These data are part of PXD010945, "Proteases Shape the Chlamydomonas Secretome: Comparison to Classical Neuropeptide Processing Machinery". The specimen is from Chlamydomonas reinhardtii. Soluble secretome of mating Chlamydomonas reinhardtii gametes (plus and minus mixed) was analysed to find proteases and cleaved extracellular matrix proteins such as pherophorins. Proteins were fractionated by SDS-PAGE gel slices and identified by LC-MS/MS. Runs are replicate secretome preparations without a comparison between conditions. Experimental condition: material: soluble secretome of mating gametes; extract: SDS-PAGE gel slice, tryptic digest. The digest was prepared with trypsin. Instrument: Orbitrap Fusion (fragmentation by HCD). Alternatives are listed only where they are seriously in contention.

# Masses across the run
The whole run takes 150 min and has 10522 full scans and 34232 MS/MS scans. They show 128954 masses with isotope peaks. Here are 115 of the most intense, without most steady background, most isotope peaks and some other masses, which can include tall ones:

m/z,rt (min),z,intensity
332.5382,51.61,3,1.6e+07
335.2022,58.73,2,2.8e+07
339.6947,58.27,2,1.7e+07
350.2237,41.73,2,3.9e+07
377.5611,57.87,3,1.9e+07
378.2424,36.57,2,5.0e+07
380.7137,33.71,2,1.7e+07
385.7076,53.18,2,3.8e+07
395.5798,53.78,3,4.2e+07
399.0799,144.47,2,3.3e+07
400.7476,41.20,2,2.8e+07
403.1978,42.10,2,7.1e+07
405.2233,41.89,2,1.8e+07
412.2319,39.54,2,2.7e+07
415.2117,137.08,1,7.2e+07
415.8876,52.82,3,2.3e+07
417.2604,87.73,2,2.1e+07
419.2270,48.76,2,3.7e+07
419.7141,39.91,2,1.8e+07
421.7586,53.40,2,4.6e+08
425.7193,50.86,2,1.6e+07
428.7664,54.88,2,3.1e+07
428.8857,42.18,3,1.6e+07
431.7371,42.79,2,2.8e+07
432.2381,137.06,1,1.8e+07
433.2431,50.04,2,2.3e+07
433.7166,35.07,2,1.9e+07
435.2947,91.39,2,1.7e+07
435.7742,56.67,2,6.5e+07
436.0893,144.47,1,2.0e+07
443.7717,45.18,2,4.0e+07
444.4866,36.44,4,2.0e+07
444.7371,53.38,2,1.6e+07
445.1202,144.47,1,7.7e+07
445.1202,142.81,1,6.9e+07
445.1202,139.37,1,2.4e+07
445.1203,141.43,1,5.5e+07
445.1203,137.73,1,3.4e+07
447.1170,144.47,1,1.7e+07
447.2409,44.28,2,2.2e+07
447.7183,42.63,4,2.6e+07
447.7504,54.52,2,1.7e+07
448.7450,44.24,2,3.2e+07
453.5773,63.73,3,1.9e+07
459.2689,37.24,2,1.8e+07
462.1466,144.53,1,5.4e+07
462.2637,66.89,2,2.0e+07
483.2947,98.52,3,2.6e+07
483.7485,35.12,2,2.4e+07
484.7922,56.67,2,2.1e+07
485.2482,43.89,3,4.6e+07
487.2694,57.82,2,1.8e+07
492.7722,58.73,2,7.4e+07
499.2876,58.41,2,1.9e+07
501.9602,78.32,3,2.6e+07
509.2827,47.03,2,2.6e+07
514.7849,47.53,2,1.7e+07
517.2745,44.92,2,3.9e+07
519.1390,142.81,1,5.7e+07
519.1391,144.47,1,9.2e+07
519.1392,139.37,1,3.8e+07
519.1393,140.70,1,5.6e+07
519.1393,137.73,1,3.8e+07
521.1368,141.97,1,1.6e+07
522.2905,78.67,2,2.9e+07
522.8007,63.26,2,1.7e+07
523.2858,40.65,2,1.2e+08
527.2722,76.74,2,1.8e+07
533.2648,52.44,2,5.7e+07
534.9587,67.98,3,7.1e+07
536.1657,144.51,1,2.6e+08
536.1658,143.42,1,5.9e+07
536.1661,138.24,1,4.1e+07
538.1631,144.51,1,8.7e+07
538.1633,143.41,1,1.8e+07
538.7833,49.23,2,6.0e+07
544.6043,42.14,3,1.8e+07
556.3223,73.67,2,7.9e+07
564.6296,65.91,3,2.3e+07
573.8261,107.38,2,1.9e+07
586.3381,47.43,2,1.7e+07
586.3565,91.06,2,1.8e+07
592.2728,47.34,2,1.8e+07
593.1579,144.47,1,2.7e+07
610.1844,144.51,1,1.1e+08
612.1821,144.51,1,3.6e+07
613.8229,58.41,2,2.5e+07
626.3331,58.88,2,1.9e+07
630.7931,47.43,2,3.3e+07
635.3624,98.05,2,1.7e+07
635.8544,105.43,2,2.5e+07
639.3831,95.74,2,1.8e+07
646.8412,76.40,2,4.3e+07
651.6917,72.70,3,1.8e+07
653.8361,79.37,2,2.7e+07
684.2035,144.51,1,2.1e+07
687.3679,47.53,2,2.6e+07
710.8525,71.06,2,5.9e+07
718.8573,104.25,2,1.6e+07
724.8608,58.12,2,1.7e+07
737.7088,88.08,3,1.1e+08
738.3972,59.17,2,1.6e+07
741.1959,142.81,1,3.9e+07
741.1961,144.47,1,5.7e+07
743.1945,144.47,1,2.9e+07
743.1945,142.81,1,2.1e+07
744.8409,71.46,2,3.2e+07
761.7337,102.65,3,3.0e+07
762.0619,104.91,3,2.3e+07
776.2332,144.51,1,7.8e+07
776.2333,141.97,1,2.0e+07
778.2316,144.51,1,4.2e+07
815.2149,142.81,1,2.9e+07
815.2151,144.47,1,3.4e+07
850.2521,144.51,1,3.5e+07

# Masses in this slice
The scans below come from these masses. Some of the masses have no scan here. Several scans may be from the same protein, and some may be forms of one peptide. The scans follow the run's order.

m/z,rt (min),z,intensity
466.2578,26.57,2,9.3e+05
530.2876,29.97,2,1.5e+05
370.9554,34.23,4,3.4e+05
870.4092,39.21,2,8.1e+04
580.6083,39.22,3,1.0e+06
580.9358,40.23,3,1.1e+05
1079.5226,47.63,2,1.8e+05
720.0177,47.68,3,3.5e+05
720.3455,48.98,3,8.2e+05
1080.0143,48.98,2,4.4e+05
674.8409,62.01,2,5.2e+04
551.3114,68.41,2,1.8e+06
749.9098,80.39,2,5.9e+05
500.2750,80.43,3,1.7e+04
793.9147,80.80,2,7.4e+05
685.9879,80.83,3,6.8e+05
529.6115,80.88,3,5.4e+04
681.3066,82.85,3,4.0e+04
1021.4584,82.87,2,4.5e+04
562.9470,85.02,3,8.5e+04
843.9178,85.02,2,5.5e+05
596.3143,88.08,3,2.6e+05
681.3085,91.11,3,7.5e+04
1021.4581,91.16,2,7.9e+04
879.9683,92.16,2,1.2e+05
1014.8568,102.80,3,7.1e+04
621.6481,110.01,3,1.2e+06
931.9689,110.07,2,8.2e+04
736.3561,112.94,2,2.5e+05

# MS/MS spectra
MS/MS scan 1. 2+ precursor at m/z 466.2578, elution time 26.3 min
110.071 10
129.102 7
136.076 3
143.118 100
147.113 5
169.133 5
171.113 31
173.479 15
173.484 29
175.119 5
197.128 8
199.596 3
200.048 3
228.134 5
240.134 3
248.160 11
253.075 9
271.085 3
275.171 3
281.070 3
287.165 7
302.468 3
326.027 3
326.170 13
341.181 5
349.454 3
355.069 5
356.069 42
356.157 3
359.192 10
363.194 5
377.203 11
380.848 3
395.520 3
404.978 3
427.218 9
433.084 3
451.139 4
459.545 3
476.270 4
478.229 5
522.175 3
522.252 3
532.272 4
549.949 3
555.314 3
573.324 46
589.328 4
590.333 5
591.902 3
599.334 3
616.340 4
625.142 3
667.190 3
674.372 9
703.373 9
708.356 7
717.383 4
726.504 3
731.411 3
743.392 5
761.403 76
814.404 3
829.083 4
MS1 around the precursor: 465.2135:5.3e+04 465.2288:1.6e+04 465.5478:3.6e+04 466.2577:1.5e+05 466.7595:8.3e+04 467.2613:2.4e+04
Sequences that fit: {"AVSTPVETK": 0.99}
Peak annotations: {"129.102": "y1-18", "143.118": "a2", "147.113": "y1", "169.133": "int(PV-28)", "171.113": "b2", "197.128": "int(PV)", "240.134": "b3-18", "248.160": "y2", "287.165": "y5^2", "326.170": "int(PVE)", "341.181": "b4-18", "359.192": "b4", "377.203": "y3", "427.218": "int(TPVE)", "476.270": "y4", "555.314": "b6", "573.324": "y5", "674.372": "y6", "743.392": "y7-18", "761.403": "y7"}

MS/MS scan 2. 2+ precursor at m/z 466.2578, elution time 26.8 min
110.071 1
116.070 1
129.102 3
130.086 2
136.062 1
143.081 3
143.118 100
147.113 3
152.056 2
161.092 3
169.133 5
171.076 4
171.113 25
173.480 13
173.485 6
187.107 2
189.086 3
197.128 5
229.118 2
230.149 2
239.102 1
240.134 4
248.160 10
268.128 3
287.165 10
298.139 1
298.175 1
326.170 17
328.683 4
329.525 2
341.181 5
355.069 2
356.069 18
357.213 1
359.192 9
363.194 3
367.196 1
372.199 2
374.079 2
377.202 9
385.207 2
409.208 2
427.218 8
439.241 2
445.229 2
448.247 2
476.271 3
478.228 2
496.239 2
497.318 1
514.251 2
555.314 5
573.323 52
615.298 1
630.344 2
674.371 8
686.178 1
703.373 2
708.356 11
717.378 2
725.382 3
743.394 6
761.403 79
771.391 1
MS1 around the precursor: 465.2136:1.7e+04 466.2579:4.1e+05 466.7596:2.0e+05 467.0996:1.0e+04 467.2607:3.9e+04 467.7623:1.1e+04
The same precursor as scan 1. Shared peaks include scan 1's y1, y2, y3, y4, y5, y5^2, y6 and y7.
Sequences that fit: {"AVSTPVETK": 0.99}
Peak annotations: {"129.102": "y1-18", "130.086": "y1-17", "143.118": "a2", "147.113": "y1", "161.092": "int(ST-28)", "169.133": "int(PV-28)", "171.076": "int(ST-18)", "171.113": "b2", "187.107": "int(VS)", "189.086": "int(ST)", "197.128": "int(PV)", "229.118": "int(VE)", "230.149": "a3", "240.134": "b3-18", "248.160": "y2", "287.165": "y5^2", "298.175": "int(TPV)", "326.170": "int(PVE)", "328.683": "y6-18^2", "341.181": "b4-18", "359.192": "b4", "372.199": "y7-18^2", "377.202": "y3", "385.207": "int(VSTP)", "427.218": "int(TPVE)", "476.271": "y4", "555.314": "b6", "573.323": "y5", "674.371": "y6", "743.394": "y7-18", "761.403": "y7"}

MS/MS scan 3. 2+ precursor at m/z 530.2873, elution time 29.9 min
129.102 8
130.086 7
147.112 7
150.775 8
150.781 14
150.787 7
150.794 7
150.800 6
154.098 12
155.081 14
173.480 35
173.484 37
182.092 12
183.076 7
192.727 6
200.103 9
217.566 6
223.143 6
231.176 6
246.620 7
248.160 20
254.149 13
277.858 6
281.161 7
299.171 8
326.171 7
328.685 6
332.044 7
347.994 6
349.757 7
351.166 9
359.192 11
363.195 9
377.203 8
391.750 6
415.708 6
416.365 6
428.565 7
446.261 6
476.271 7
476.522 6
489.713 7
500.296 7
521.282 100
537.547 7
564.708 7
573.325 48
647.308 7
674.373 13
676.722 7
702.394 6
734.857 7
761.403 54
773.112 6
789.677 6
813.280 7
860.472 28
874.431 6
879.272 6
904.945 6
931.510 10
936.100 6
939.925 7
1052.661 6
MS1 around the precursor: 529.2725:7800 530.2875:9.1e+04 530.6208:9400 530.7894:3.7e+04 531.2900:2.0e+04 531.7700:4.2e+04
Against scan 1, the neutral mass is about 128.06 Da heavier. Recurring here: that scan's y1, y2, y3, y4, y5, y6 and y7. Moved by the same mass: that scan's b2 to 299.171 (b3 here).
Sequences that fit: {"QAVSTPVETK": 0.99}
Peak annotations: {"129.102": "y1-18", "130.086": "y1-17", "147.112": "y1", "182.092": "b2-18", "183.076": "b2-17", "200.103": "b2", "248.160": "y2", "281.161": "b3-18", "299.171": "b3", "326.171": "int(PVE)", "328.685": "y6-18^2", "359.192": "y3-18", "377.203": "y3", "476.271": "y4", "521.282": "precursor-18^2", "573.325": "y5", "674.373": "y6", "761.403": "y7", "860.472": "y8", "931.510": "y9"}

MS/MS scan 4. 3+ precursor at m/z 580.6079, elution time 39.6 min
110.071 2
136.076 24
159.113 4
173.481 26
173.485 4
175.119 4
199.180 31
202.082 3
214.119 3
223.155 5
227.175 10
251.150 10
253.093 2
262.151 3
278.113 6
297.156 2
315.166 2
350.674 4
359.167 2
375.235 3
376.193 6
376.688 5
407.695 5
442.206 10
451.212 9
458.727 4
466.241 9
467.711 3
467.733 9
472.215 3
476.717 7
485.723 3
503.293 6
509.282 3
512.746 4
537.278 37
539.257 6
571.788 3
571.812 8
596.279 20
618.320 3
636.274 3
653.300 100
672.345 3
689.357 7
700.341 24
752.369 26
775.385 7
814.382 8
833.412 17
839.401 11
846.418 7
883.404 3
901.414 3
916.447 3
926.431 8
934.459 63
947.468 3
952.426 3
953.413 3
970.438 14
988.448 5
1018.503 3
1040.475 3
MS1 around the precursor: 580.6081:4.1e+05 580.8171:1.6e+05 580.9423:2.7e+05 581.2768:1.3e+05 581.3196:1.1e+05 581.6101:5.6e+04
Sequences that fit: {"HLSQAYNSSVGGYNSR": 0.99}
Peak annotations: {"110.071": "immonium H", "136.076": "immonium Y", "175.119": "y1", "202.082": "int(NS)", "214.119": "int(VGG)", "223.155": "a2", "251.150": "b2", "262.151": "y2", "278.113": "int(YN)", "350.674": "b6^2", "359.167": "y3-17", "376.193": "y3", "376.688": "y7^2", "407.695": "b7^2", "442.206": "b8-18^2", "451.212": "b8^2", "466.241": "b4", "485.723": "b9-18^2", "509.282": "a5", "537.278": "b5", "539.257": "y4", "596.279": "y5", "636.274": "y6-17", "653.300": "y6", "672.345": "a6", "700.341": "b6", "752.369": "y7", "814.382": "b7", "839.401": "y8", "883.404": "b8-18", "901.414": "b8", "926.431": "y9", "970.438": "b9-18", "988.448": "b9", "1040.475": "y10"}

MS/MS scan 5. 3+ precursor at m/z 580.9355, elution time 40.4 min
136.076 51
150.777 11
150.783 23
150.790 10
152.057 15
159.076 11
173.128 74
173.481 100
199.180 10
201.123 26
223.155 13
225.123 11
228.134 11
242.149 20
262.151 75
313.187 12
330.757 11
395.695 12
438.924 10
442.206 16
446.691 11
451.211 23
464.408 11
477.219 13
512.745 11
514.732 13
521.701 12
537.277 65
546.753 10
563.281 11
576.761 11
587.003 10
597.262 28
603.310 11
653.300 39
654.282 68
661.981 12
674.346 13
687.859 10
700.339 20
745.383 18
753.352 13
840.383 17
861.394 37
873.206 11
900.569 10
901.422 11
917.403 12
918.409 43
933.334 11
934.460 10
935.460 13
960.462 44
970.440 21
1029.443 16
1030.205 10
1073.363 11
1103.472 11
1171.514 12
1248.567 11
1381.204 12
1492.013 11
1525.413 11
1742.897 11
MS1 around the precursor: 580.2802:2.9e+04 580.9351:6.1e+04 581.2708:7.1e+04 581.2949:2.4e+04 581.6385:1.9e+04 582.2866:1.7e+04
Compared with scan 4, this peptide measures about 0.98 Da heavier. Recurring here: scan 4's b5, b6, b8, b8^2 and y2. Shifted by that mass: that scan's y5 to 597.262, y6 to 654.282, y7 to 753.352, y8 to 840.383.
Sequences that fit: {"HLSQAYNSSVGGYN[Deamidated]SR": 0.90}
Peak annotations: {"136.076": "immonium Y", "223.155": "a2", "262.151": "y2", "442.206": "b8-18^2", "451.211": "b8^2", "537.277": "b5", "597.262": "y5", "654.282": "y6", "700.339": "b6", "753.352": "y7", "840.383": "y8", "901.422": "b8", "970.440": "b9-18"}

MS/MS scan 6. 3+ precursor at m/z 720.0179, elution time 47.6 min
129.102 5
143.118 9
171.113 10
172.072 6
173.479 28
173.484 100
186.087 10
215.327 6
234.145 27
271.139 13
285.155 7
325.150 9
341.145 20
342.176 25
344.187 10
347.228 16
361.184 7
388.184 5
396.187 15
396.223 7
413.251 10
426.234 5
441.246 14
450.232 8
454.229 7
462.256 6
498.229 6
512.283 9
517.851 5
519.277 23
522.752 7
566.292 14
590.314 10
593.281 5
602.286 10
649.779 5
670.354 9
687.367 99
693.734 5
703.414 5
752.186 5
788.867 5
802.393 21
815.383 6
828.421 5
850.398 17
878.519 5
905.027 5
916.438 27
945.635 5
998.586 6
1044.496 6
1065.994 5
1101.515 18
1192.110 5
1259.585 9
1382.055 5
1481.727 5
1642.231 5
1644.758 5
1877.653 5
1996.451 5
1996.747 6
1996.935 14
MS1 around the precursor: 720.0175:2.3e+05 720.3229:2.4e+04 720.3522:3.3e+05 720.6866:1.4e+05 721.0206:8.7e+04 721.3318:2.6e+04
Sequences that fit: {"VANGVAASSAAGTGQNDPAGDISK": 0.99}
Peak annotations: {"129.102": "y1-18", "143.118": "a2", "171.113": "b2", "172.072": "int(NG)", "186.087": "int(AN)", "234.145": "y2", "271.139": "int(NGV)", "285.155": "b3", "325.150": "b4-17", "341.145": "int(DPAG)", "342.176": "b4", "344.187": "y7^2", "347.228": "y3", "413.251": "a5", "441.246": "b5", "454.229": "int(PAGDI)", "462.256": "y4", "512.283": "b6", "519.277": "y5", "522.752": "y10^2", "566.292": "b7-17", "590.314": "y6", "670.354": "b8", "687.367": "y7", "802.393": "y8", "828.421": "b10", "850.398": "y19-18^2", "916.438": "y9", "1044.496": "y10", "1101.515": "y11", "1259.585": "y13"}

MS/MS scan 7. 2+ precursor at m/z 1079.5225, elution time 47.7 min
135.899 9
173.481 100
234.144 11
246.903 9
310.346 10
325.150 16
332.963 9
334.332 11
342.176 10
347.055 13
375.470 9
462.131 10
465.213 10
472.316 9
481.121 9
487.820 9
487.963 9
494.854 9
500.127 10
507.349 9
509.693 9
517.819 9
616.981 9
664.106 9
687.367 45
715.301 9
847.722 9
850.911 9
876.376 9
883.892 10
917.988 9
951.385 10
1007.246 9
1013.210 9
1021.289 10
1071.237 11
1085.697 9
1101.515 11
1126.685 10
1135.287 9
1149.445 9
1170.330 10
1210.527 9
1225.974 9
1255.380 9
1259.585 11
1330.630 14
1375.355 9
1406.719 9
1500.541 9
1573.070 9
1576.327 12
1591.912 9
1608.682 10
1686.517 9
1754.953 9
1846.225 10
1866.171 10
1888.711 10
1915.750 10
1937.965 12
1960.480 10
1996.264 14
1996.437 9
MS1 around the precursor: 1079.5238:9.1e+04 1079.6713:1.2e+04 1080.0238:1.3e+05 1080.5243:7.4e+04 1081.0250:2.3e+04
Same neutral mass as scan 6, at another charge and at about the same time. The peaks in common include scan 6's b4, y2, y7, y11 and y13.
Sequences that fit: {"VANGVAASSAAGTGQNDPAGDISK": 0.90}
Peak annotations: {"234.144": "y2", "325.150": "b4-17", "342.176": "b4", "687.367": "y7", "1101.515": "y11", "1259.585": "y13", "1330.630": "y14"}

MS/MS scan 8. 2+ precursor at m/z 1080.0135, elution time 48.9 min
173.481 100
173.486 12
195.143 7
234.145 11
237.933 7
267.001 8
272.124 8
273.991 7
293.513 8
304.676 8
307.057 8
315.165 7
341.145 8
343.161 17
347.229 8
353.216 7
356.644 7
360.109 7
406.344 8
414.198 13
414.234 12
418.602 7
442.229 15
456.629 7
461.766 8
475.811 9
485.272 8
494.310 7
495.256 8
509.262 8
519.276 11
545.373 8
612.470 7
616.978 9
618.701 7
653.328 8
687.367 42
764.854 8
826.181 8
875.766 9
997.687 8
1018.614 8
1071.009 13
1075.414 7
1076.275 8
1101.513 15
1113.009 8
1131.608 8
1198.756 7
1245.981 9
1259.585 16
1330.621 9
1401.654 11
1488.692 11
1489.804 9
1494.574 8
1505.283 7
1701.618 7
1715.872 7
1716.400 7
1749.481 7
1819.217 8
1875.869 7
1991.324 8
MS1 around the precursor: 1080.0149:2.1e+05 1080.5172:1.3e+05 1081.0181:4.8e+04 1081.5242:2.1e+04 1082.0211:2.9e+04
Against scan 6, this peptide measures about 0.98 Da heavier. Recurring here: that scan's y2, y3, y5, y7, y11 and y13. Shifted by that mass: that scan's b4 to 343.161, b5 to 442.229.
Sequences that fit: {"VAN[Deamidated]GVAASSAAGTGQNDPAGDISK": 0.85}
Peak annotations: {"234.145": "y2", "272.124": "int(N[Deamidated]GV)", "315.165": "a4", "341.145": "int(DPAG)", "343.161": "b4", "347.229": "y3", "414.234": "a5", "442.229": "b5", "495.256": "b6-18", "519.276": "y5", "653.328": "b8-18", "687.367": "y7", "1071.009": "precursor-18^2", "1101.513": "y11", "1259.585": "y13", "1330.621": "y14", "1401.654": "y15", "1488.692": "y16"}

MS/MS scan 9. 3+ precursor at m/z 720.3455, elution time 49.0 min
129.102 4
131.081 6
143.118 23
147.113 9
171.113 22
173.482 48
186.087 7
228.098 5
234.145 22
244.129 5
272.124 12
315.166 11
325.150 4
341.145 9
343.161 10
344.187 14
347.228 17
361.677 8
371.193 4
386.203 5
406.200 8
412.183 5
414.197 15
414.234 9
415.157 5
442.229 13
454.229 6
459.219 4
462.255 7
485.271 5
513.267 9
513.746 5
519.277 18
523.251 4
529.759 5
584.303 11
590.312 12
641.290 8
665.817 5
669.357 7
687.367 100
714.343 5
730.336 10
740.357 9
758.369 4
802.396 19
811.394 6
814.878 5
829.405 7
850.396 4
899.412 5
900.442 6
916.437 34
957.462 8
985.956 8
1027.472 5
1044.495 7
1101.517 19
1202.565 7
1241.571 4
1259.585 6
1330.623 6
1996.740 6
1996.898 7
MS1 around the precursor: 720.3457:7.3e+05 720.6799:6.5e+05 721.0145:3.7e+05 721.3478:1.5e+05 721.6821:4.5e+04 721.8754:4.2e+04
Same neutral mass as scan 8, at another charge and at about the same time. The peaks in common include that scan's b5, y2, y3, y5, y7, y11, y13 and y14.
Sequences that fit: {"VAN[Deamidated]GVAASSAAGTGQNDPAGDISK": 0.98}
Peak annotations: {"129.102": "y1-18", "143.118": "a2", "147.113": "y1", "171.113": "b2", "186.087": "int(GQ)", "234.145": "y2", "272.124": "int(N[Deamidated]GV)", "315.166": "a4", "325.150": "b4-18", "341.145": "int(DPAG)", "343.161": "b4", "344.187": "y7^2", "347.228": "y3", "414.234": "a5", "415.157": "int(GQND)", "442.229": "b5", "454.229": "int(PAGDI)", "462.255": "y4", "485.271": "a6", "513.267": "b6", "513.746": "y10-18^2", "519.277": "y5", "584.303": "b7", "590.312": "y6", "665.817": "y14^2", "669.357": "y7-18", "687.367": "y7", "714.343": "precursor-18^3", "740.357": "b9-18", "758.369": "b9", "802.396": "y8", "811.394": "b10-18", "814.878": "y18-18^2", "829.405": "b10", "850.396": "y19-18^2", "899.412": "y9-17", "900.442": "b11", "916.437": "y9", "957.462": "b12", "985.956": "y22-18^2", "1027.472": "y10-17", "1044.495": "y10", "1101.517": "y11", "1202.565": "y12", "1241.571": "y13-18", "1259.585": "y13", "1330.623": "y14"}

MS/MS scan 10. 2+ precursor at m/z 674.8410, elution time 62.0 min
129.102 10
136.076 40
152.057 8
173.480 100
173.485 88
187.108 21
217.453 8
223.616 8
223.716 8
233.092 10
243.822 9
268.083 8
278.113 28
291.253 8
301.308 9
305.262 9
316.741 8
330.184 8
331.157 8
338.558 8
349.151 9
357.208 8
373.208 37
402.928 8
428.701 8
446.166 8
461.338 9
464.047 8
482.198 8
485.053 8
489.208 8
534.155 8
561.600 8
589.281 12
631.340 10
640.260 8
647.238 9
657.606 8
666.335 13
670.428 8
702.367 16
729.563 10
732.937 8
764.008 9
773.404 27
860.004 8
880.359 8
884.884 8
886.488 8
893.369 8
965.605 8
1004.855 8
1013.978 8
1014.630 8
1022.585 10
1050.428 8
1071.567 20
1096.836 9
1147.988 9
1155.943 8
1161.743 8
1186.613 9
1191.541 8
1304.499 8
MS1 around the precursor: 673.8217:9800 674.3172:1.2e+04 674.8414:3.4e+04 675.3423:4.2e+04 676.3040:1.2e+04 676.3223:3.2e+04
Sequences that fit: {"YNANLALTDPEK": 0.99}
Peak annotations: {"129.102": "y1-18", "136.076": "immonium Y", "278.113": "b2", "349.151": "b3", "373.208": "y3", "446.166": "b4-17", "589.281": "y5", "702.367": "y6", "773.404": "y7", "886.488": "y8", "1071.567": "y10"}

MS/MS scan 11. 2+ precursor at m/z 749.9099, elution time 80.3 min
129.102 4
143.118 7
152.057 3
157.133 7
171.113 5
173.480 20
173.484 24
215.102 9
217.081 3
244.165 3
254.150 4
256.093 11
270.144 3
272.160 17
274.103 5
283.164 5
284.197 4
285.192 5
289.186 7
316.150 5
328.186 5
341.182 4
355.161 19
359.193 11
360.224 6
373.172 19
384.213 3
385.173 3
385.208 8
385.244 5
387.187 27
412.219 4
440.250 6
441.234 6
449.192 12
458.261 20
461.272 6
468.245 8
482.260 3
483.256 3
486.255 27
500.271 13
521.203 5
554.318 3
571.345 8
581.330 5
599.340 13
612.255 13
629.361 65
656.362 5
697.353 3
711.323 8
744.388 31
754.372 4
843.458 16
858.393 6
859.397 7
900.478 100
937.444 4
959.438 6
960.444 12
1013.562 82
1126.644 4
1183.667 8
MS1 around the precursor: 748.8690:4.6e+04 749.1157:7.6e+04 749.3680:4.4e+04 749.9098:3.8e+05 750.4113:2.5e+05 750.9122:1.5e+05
Sequences that fit: {"VDTGILGVDPATAAAK": 0.99}
Peak annotations: {"129.102": "y1-18", "143.118": "int(GI-28)", "171.113": "int(GI)", "215.102": "b2", "217.081": "int(DT)", "256.093": "int(DTG-18)", "270.144": "int(PAT)", "272.160": "y3-17", "274.103": "int(DTG)", "284.197": "int(GIL)", "289.186": "y3", "316.150": "b3", "341.182": "int(PATA)", "355.161": "b4-18", "360.224": "y4", "373.172": "b4", "385.173": "int(DPAT)", "385.208": "int(LGVD)", "385.244": "int(TGIL)", "387.187": "int(DTGI)", "412.219": "int(PATAA)", "458.261": "a5", "461.272": "y5", "468.245": "b5-18", "483.256": "int(PATAAA)", "486.255": "b5", "571.345": "a6", "581.330": "b6-18", "599.340": "b6", "629.361": "y7", "656.362": "b7", "744.388": "y8", "843.458": "y9", "900.478": "y10", "1013.562": "y11", "1126.644": "y12", "1183.667": "y13"}

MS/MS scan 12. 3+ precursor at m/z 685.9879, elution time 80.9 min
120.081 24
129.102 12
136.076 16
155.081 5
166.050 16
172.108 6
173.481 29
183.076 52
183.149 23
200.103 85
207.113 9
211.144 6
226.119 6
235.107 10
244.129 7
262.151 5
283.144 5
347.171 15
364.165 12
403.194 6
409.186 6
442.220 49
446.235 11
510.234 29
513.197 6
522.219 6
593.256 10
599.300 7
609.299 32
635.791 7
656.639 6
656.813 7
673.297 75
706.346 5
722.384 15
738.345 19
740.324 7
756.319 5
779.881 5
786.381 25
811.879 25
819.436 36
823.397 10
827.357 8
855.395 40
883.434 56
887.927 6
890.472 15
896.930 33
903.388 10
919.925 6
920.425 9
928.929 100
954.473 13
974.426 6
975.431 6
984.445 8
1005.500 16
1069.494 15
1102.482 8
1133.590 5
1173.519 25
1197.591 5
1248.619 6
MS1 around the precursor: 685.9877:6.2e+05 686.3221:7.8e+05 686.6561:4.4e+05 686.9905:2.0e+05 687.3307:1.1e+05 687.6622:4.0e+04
Sequences that fit: {"AQFSFYDKDAPIYTM[Oxidation]SR": 0.99}
Peak annotations: {"120.081": "immonium F", "136.076": "immonium Y", "172.108": "a2", "183.076": "b2-17", "183.149": "int(PI-28)", "200.103": "b2", "207.113": "int(FS-28)", "211.144": "int(PI)", "235.107": "int(FS)", "244.129": "int(DK)", "262.151": "y2", "347.171": "b3", "409.186": "y3", "442.220": "y7^2", "446.235": "y4-64", "510.234": "y4", "513.197": "int(SFYD)", "522.219": "int(YDKD)", "599.300": "y10^2", "609.299": "y5-64", "635.791": "b11^2", "656.813": "y11^2", "673.297": "y5", "706.346": "y12-64^2", "722.384": "y6-64", "738.345": "y12^2", "779.881": "y13-64^2", "786.381": "y6", "811.879": "y13^2", "819.436": "y7-64", "823.397": "y14-64^2", "855.395": "y14^2", "883.434": "y7", "890.472": "y8-64", "896.930": "y15-64^2", "919.925": "y15-18^2", "920.425": "y15-18^2 13C", "928.929": "y15^2", "954.473": "y8", "984.445": "y16-17^2", "1005.500": "y9-64", "1069.494": "y9", "1102.482": "b9", "1133.590": "y10-64", "1173.519": "b10", "1197.591": "y10", "1248.619": "y11-64"}

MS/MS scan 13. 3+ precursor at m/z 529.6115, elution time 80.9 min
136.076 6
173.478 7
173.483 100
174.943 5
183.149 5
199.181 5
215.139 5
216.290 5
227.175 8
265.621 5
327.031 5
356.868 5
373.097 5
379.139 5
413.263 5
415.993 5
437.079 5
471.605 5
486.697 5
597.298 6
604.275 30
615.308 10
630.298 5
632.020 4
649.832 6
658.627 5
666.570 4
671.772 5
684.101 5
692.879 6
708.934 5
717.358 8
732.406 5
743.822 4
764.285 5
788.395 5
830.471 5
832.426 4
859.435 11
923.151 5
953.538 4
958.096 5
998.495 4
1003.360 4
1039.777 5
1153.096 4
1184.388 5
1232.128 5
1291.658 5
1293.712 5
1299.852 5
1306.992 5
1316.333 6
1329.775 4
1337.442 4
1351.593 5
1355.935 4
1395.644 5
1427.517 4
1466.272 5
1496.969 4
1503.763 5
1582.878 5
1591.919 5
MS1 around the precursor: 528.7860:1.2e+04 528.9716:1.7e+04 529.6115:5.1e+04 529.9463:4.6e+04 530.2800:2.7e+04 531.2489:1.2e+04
Sequences that fit: {"NSGAAITIAALPC[Carbamidomethyl]AEK": 0.90}
Peak annotations: {"597.298": "b7-18", "604.275": "y5", "615.308": "b7", "717.358": "y6", "788.395": "y7", "859.435": "y8"}

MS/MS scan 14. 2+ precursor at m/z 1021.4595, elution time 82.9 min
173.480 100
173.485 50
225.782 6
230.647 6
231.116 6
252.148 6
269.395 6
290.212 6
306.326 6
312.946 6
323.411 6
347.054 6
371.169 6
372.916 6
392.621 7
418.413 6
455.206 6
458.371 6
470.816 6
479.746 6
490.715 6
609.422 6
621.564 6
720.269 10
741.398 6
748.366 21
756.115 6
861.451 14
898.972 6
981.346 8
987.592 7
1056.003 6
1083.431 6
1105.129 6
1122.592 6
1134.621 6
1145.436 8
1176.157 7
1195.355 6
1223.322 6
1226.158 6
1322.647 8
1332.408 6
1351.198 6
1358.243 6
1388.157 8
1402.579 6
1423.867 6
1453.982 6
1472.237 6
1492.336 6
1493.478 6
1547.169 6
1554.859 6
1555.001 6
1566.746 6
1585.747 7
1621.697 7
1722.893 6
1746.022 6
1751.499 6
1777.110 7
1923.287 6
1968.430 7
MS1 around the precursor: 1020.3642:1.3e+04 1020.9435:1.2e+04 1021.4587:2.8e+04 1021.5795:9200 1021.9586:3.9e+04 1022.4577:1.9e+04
Sequences that fit: {"VMDC[Carbamidomethyl]DVNM[Oxidation]SIIGDGC[Carbamidomethyl]VIK": 0.90}
Peak annotations: {"231.116": "b2", "720.269": "b6", "748.366": "y7", "861.451": "y8", "981.346": "b8", "1322.647": "y12"}

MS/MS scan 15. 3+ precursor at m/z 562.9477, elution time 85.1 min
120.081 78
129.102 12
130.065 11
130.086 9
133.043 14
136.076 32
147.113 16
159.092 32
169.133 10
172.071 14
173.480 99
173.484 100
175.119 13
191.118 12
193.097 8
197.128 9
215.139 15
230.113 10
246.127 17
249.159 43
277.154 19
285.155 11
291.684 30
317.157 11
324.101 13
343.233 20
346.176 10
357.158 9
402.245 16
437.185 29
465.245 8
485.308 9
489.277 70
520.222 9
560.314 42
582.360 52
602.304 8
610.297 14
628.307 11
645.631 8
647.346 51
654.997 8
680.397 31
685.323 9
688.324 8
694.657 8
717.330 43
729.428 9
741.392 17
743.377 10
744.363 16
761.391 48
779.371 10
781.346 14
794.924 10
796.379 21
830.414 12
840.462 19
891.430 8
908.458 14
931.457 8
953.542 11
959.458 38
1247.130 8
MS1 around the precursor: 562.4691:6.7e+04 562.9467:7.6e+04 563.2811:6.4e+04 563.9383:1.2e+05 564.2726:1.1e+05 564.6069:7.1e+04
Sequences that fit: {"IYC[Carbamidomethyl]LTQFNSASLNR": 0.99}
Peak annotations: {"120.081": "immonium F", "133.043": "immonium C(cam)", "136.076": "immonium Y", "175.119": "y1", "249.159": "a2", "277.154": "b2", "402.245": "y3", "437.185": "b3", "489.277": "y4", "560.314": "y5", "647.346": "y6", "743.377": "y7-18", "744.363": "y7-17", "761.391": "y7", "779.371": "b6", "891.430": "y8-17", "908.458": "y8"}

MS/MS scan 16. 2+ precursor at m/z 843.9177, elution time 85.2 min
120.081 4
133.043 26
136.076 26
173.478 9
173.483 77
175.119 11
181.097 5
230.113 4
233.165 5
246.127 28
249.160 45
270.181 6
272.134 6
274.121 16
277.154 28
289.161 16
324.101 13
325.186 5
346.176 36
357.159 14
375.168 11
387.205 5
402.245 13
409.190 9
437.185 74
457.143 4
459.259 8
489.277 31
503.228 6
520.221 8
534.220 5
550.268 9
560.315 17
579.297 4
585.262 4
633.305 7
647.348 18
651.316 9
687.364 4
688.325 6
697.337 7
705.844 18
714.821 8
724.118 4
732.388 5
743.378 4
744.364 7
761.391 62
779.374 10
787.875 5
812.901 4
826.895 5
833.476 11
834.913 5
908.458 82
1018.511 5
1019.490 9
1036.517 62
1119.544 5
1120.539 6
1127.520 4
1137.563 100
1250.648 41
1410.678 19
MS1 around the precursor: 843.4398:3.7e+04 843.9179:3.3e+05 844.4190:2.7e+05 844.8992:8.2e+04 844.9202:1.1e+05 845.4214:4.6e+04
The same neutral mass as scan 15, in a different charge state and at about the same time. Shared peaks include scan 15's b6, y1, y3, y4, y5, y6, y7 and y8.
Sequences that fit: {"IYC[Carbamidomethyl]LTQFNSASLNR": 0.99}
Peak annotations: {"120.081": "immonium F", "133.043": "immonium C(cam)", "136.076": "immonium Y", "175.119": "y1", "230.113": "int(TQ)", "246.127": "int(C[Carbamidomethyl]L-28)", "249.160": "a2", "272.134": "y2-17", "274.121": "int(C[Carbamidomethyl]L)", "277.154": "b2", "289.161": "y2", "324.101": "int(YC[Carbamidomethyl])", "357.159": "int(C[Carbamidomethyl]LT-18)", "375.168": "int(C[Carbamidomethyl]LT)", "402.245": "y3", "409.190": "a3", "437.185": "b3", "489.277": "y4", "503.228": "int(C[Carbamidomethyl]LTQ)", "550.268": "b4", "560.315": "y5", "633.305": "b5-18", "647.348": "y6", "651.316": "b5", "705.844": "y12^2", "743.378": "y7-18", "744.364": "y7-17", "761.391": "y7", "779.374": "b6", "834.913": "precursor-18^2", "908.458": "y8", "1018.511": "y9-18", "1019.490": "y9-17", "1036.517": "y9", "1119.544": "y10-18", "1120.539": "y10-17", "1127.520": "b9", "1137.563": "y10", "1250.648": "y11", "1410.678": "y12"}

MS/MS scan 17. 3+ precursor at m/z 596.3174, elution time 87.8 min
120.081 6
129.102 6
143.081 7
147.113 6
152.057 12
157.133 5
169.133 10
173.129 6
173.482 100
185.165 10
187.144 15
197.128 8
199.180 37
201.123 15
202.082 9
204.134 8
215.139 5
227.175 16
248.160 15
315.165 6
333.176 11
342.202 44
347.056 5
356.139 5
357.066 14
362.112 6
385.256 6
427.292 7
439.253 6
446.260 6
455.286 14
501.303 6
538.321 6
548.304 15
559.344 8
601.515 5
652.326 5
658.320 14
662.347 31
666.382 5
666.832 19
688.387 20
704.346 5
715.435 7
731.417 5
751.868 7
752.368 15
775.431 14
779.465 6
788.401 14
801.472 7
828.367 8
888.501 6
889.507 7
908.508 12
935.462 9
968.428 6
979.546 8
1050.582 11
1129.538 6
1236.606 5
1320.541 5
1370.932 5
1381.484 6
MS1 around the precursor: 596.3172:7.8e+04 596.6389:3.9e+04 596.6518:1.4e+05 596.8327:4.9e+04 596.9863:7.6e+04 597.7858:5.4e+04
Sequences that fit: {"LIDIPVSNC[Carbamidomethyl]LNSNVTK": 0.99}
Peak annotations: {"129.102": "y1-18", "147.113": "y1", "199.180": "a2", "227.175": "b2", "248.160": "y2", "315.165": "int(LNS)", "342.202": "b3", "362.112": "int(SNC[Carbamidomethyl])", "427.292": "a4", "439.253": "int(IDIP)", "455.286": "b4", "548.304": "y5", "658.320": "y12-17^2", "662.347": "y6", "666.832": "y12^2", "775.431": "y7", "935.462": "y8"}

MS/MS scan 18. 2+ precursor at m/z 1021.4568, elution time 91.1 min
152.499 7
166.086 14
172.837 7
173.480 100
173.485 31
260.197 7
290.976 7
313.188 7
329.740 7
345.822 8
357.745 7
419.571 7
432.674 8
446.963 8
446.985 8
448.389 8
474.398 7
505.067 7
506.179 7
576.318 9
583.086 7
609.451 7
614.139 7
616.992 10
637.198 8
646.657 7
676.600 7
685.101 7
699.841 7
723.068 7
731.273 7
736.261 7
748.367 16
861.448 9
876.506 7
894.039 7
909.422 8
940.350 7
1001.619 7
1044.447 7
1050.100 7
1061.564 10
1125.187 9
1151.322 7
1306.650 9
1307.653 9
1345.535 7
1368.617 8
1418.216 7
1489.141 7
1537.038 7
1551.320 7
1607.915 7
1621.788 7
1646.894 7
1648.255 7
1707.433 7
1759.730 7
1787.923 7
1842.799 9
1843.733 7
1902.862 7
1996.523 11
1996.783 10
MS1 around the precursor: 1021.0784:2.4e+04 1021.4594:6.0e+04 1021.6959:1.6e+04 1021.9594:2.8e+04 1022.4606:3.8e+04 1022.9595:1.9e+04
Sequences that fit: {"VM[Oxidation]DC[Carbamidomethyl]DVNMSIIGDGC[Carbamidomethyl]VIK": 0.90}
Peak annotations: {"260.197": "y2", "576.318": "y5", "637.198": "b5", "736.261": "b6", "748.367": "y7", "861.448": "y8", "1061.564": "y10", "1306.650": "y12", "1307.653": "y12 13C"}

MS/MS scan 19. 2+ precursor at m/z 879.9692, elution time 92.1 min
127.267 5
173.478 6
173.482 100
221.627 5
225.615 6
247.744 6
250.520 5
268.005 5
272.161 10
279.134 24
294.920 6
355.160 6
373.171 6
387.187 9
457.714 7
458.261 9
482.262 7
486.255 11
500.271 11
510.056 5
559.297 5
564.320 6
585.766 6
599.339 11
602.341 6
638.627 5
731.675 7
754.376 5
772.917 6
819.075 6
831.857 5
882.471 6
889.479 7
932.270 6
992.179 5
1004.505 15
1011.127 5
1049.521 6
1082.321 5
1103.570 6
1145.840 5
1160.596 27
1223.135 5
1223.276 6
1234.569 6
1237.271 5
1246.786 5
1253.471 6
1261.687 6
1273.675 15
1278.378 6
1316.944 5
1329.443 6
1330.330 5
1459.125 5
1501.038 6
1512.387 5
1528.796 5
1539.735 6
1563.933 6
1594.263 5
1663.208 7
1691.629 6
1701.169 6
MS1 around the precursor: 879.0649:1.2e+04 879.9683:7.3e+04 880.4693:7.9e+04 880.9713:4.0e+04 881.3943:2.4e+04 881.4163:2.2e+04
Against scan 11, the neutral mass is about 260.12 Da heavier. Recurring here: scan 11's b4, b5 and b6. Moved by the same mass: scan 11's y7 to 889.479 (y9 here), y8 to 1004.505 (y10 here), y9 to 1103.570 (y11 here), y10 to 1160.596 (y12 here), y11 to 1273.675 (y13 here).
Sequences that fit: {"VDTGILGVDPATAAAKPY": 0.90}
Peak annotations: {"272.161": "int(TGI)", "279.134": "y2", "355.160": "b4-18", "373.171": "b4", "387.187": "int(DTGI)", "458.261": "a5", "486.255": "b5", "599.339": "b6", "772.917": "y16^2", "889.479": "y9", "1004.505": "y10", "1103.570": "y11", "1160.596": "y12", "1273.675": "y13"}

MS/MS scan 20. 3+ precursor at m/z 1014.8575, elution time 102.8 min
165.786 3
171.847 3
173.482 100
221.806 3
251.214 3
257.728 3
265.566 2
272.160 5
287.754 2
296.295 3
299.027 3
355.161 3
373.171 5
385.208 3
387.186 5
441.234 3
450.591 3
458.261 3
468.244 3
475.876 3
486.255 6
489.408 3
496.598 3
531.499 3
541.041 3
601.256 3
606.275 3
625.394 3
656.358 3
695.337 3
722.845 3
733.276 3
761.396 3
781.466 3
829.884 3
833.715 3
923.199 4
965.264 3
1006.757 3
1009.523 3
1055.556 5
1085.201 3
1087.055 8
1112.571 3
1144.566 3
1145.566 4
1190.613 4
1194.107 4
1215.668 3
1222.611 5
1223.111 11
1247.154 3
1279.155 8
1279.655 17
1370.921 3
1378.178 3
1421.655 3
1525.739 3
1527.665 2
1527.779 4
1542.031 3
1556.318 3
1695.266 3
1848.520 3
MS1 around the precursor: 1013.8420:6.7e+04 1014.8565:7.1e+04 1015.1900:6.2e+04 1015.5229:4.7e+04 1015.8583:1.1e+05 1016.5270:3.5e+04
Relative to scan 11, this peptide measures about 1543.75 Da heavier. Shared peaks include that scan's b4, b5 and b7.
Sequences that fit: {"VDTGILGVDPATAAAKPYIASM[Oxidation]GIYVM[Oxidation]SAK": 0.60}
Peak annotations: {"355.161": "b4-18", "373.171": "b4", "458.261": "a5", "468.244": "b5-18", "486.255": "b5", "656.358": "b7", "1087.055": "y21^2", "1112.571": "y22-64^2", "1144.566": "y22^2", "1190.613": "y24-64^2", "1194.107": "y23^2", "1222.611": "y24^2", "1223.111": "y24^2 13C", "1247.154": "y25-64^2", "1279.155": "y25^2", "1279.655": "y25^2 13C"}

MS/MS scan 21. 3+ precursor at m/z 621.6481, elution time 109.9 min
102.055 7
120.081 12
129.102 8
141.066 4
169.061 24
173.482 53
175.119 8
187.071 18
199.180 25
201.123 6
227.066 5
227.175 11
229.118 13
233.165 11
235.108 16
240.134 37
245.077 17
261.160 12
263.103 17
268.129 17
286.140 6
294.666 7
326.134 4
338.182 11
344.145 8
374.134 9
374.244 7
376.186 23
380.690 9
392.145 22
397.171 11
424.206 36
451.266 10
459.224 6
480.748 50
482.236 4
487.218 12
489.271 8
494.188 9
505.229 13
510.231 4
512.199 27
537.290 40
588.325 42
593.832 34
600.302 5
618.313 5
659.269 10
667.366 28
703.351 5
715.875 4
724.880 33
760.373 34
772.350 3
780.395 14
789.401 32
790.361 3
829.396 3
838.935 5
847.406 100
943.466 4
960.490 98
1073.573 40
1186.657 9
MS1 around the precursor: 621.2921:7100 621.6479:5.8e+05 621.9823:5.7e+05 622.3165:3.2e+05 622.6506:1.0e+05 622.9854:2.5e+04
Sequences that fit: {"EGVEDFLILSGDHLYR": 0.99}
Peak annotations: {"102.055": "a1", "120.081": "immonium F", "169.061": "b2-18", "175.119": "y1", "187.071": "b2", "199.180": "int(LI-28)", "201.123": "int(LS)", "227.066": "int(ED-18)", "227.175": "int(LI)", "229.118": "int(VE)", "233.165": "int(FL-28)", "235.108": "int(DF-28)", "245.077": "int(ED)", "261.160": "int(FL)", "263.103": "int(DF)", "268.129": "b3-18", "286.140": "b3", "294.666": "y4^2", "326.134": "int(VED-18)", "338.182": "y2", "344.145": "int(VED)", "374.134": "int(EDF-18)", "374.244": "int(FLI)", "376.186": "int(DFL)", "380.690": "y6^2", "392.145": "int(EDF)", "397.171": "b4-18", "424.206": "y7^2", "451.266": "y3", "480.748": "y8^2", "489.271": "int(DFLI)", "505.229": "int(EDFL)", "512.199": "b5-18", "537.290": "y9^2", "588.325": "y4", "593.832": "y10^2", "659.269": "b6-18", "667.366": "y11^2", "703.351": "y5", "715.875": "y12-18^2", "724.880": "y12^2", "760.373": "y6", "772.350": "b7-18", "780.395": "y13-18^2", "789.401": "y13^2", "790.361": "b7", "829.396": "y7-18", "838.935": "y14^2", "847.406": "y7", "943.466": "y8-17", "960.490": "y8", "1073.573": "y9", "1186.657": "y10"}

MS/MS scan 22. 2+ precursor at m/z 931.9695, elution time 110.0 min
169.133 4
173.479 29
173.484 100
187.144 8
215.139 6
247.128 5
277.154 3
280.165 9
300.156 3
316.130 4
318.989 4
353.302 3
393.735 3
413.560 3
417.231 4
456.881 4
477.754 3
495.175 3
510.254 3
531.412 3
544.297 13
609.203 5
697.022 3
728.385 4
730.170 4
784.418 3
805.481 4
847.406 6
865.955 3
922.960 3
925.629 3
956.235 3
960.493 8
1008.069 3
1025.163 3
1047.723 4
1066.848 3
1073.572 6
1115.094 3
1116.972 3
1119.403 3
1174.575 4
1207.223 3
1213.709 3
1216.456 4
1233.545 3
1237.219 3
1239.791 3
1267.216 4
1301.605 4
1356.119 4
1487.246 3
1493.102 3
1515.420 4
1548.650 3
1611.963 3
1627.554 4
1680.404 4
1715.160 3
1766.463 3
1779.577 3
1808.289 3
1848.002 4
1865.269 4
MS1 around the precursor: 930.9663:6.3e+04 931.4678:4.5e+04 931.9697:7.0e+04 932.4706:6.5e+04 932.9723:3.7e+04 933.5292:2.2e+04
Same neutral mass as scan 21, in a different charge state and at about the same time. The peaks in common include scan 21's y7, y8 and y9.
Sequences that fit: {"EGVEDFLILSGDHLYR": 0.60}
Peak annotations: {"847.406": "y7", "922.960": "precursor-18^2", "960.493": "y8", "1073.572": "y9"}

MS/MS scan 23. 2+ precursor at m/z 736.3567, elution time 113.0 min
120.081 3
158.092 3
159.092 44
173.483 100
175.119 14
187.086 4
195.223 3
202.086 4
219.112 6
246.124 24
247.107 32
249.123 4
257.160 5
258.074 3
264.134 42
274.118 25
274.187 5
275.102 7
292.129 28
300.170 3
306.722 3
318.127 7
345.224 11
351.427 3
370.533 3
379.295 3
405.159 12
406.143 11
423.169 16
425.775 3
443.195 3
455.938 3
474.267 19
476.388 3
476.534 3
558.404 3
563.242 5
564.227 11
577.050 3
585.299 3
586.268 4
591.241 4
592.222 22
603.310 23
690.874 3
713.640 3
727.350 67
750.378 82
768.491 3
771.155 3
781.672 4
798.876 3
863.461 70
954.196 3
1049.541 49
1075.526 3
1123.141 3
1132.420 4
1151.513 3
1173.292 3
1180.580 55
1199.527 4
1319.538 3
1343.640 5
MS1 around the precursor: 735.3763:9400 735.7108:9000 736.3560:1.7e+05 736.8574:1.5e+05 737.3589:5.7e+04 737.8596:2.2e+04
Sequences that fit: {"QYMWLFEEAVR": 0.99}
Peak annotations: {"120.081": "immonium F", "158.092": "y1-17", "159.092": "immonium W", "175.119": "y1", "257.160": "y2-17", "264.134": "a2", "274.118": "b2-18", "274.187": "y2", "275.102": "b2-17", "292.129": "b2", "300.170": "int(WL)", "318.127": "int(MW)", "345.224": "y3", "405.159": "b3-18", "406.143": "b3-17", "423.169": "b3", "474.267": "y4", "585.299": "y5-18", "591.241": "b4-18", "592.222": "b4-17", "603.310": "y5", "727.350": "precursor-18^2", "750.378": "y6", "863.461": "y7", "1049.541": "y8", "1180.580": "y9", "1343.640": "y10"}

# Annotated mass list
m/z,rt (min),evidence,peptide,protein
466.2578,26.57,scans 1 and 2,AVSTPVETK,STA6
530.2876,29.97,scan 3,QAVSTPVETK,STA6
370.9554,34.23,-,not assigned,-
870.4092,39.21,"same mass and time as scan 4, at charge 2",HLSQAYNSSVGGYNSR,STA6
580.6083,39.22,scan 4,HLSQAYNSSVGGYNSR,STA6
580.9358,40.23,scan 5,HLSQAYNSSVGGYN[Deamidated]SR,STA6
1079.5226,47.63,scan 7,VANGVAASSAAGTGQNDPAGDISK,STA6
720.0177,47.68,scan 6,VANGVAASSAAGTGQNDPAGDISK,STA6
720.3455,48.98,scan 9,VAN[Deamidated]GVAASSAAGTGQNDPAGDISK,STA6
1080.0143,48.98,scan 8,VAN[Deamidated]GVAASSAAGTGQNDPAGDISK,STA6
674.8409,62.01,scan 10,YNANLALTDPEK,STA6
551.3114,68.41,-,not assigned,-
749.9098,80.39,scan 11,VDTGILGVDPATAAAK,STA6
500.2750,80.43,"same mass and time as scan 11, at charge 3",VDTGILGVDPATAAAK,STA6
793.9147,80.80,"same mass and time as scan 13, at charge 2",NSGAAITIAALPC[Carbamidomethyl]AEK,STA6
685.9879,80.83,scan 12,AQFSFYDKDAPIYTM[Oxidation]SR,STA6
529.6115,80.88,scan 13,NSGAAITIAALPC[Carbamidomethyl]AEK,STA6
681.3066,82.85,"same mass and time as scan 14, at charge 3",VMDC[Carbamidomethyl]DVNM[Oxidation]SIIGDGC[Carbamidomethyl]VIK,STA6
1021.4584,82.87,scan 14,VMDC[Carbamidomethyl]DVNM[Oxidation]SIIGDGC[Carbamidomethyl]VIK,STA6
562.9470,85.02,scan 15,IYC[Carbamidomethyl]LTQFNSASLNR,STA6
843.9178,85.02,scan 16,IYC[Carbamidomethyl]LTQFNSASLNR,STA6
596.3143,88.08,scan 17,LIDIPVSNC[Carbamidomethyl]LNSNVTK,STA6
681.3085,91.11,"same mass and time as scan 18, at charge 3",VM[Oxidation]DC[Carbamidomethyl]DVNMSIIGDGC[Carbamidomethyl]VIK,STA6
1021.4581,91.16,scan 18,VM[Oxidation]DC[Carbamidomethyl]DVNMSIIGDGC[Carbamidomethyl]VIK,STA6
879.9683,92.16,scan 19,VDTGILGVDPATAAAKPY,STA6
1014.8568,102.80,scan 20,VDTGILGVDPATAAAKPYIASM[Oxidation]GIYVM[Oxidation]SAK (uncertain),"STA6, if the peptide is right"
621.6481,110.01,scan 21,EGVEDFLILSGDHLYR,STA6
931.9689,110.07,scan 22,EGVEDFLILSGDHLYR (uncertain),"STA6, if the peptide is right"
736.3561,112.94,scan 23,QYMWLFEEAVR,STA6

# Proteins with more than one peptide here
- Scans 1, 2, 3, 4, 5, 6, 7, 8, 9, 10, 11, 12, 13, 14, 15, 16, 17, 18, 19, 21 and 23: 14 peptides of Glucose-1-phosphate adenylyltransferase (STA6, Q9LLL6). These scans cover residues 47-80, 115-160, 187-213, 225-240, 273-290, 352-380 and 387-404 of its 514 residues. Scans 20 and 22 may belong here too.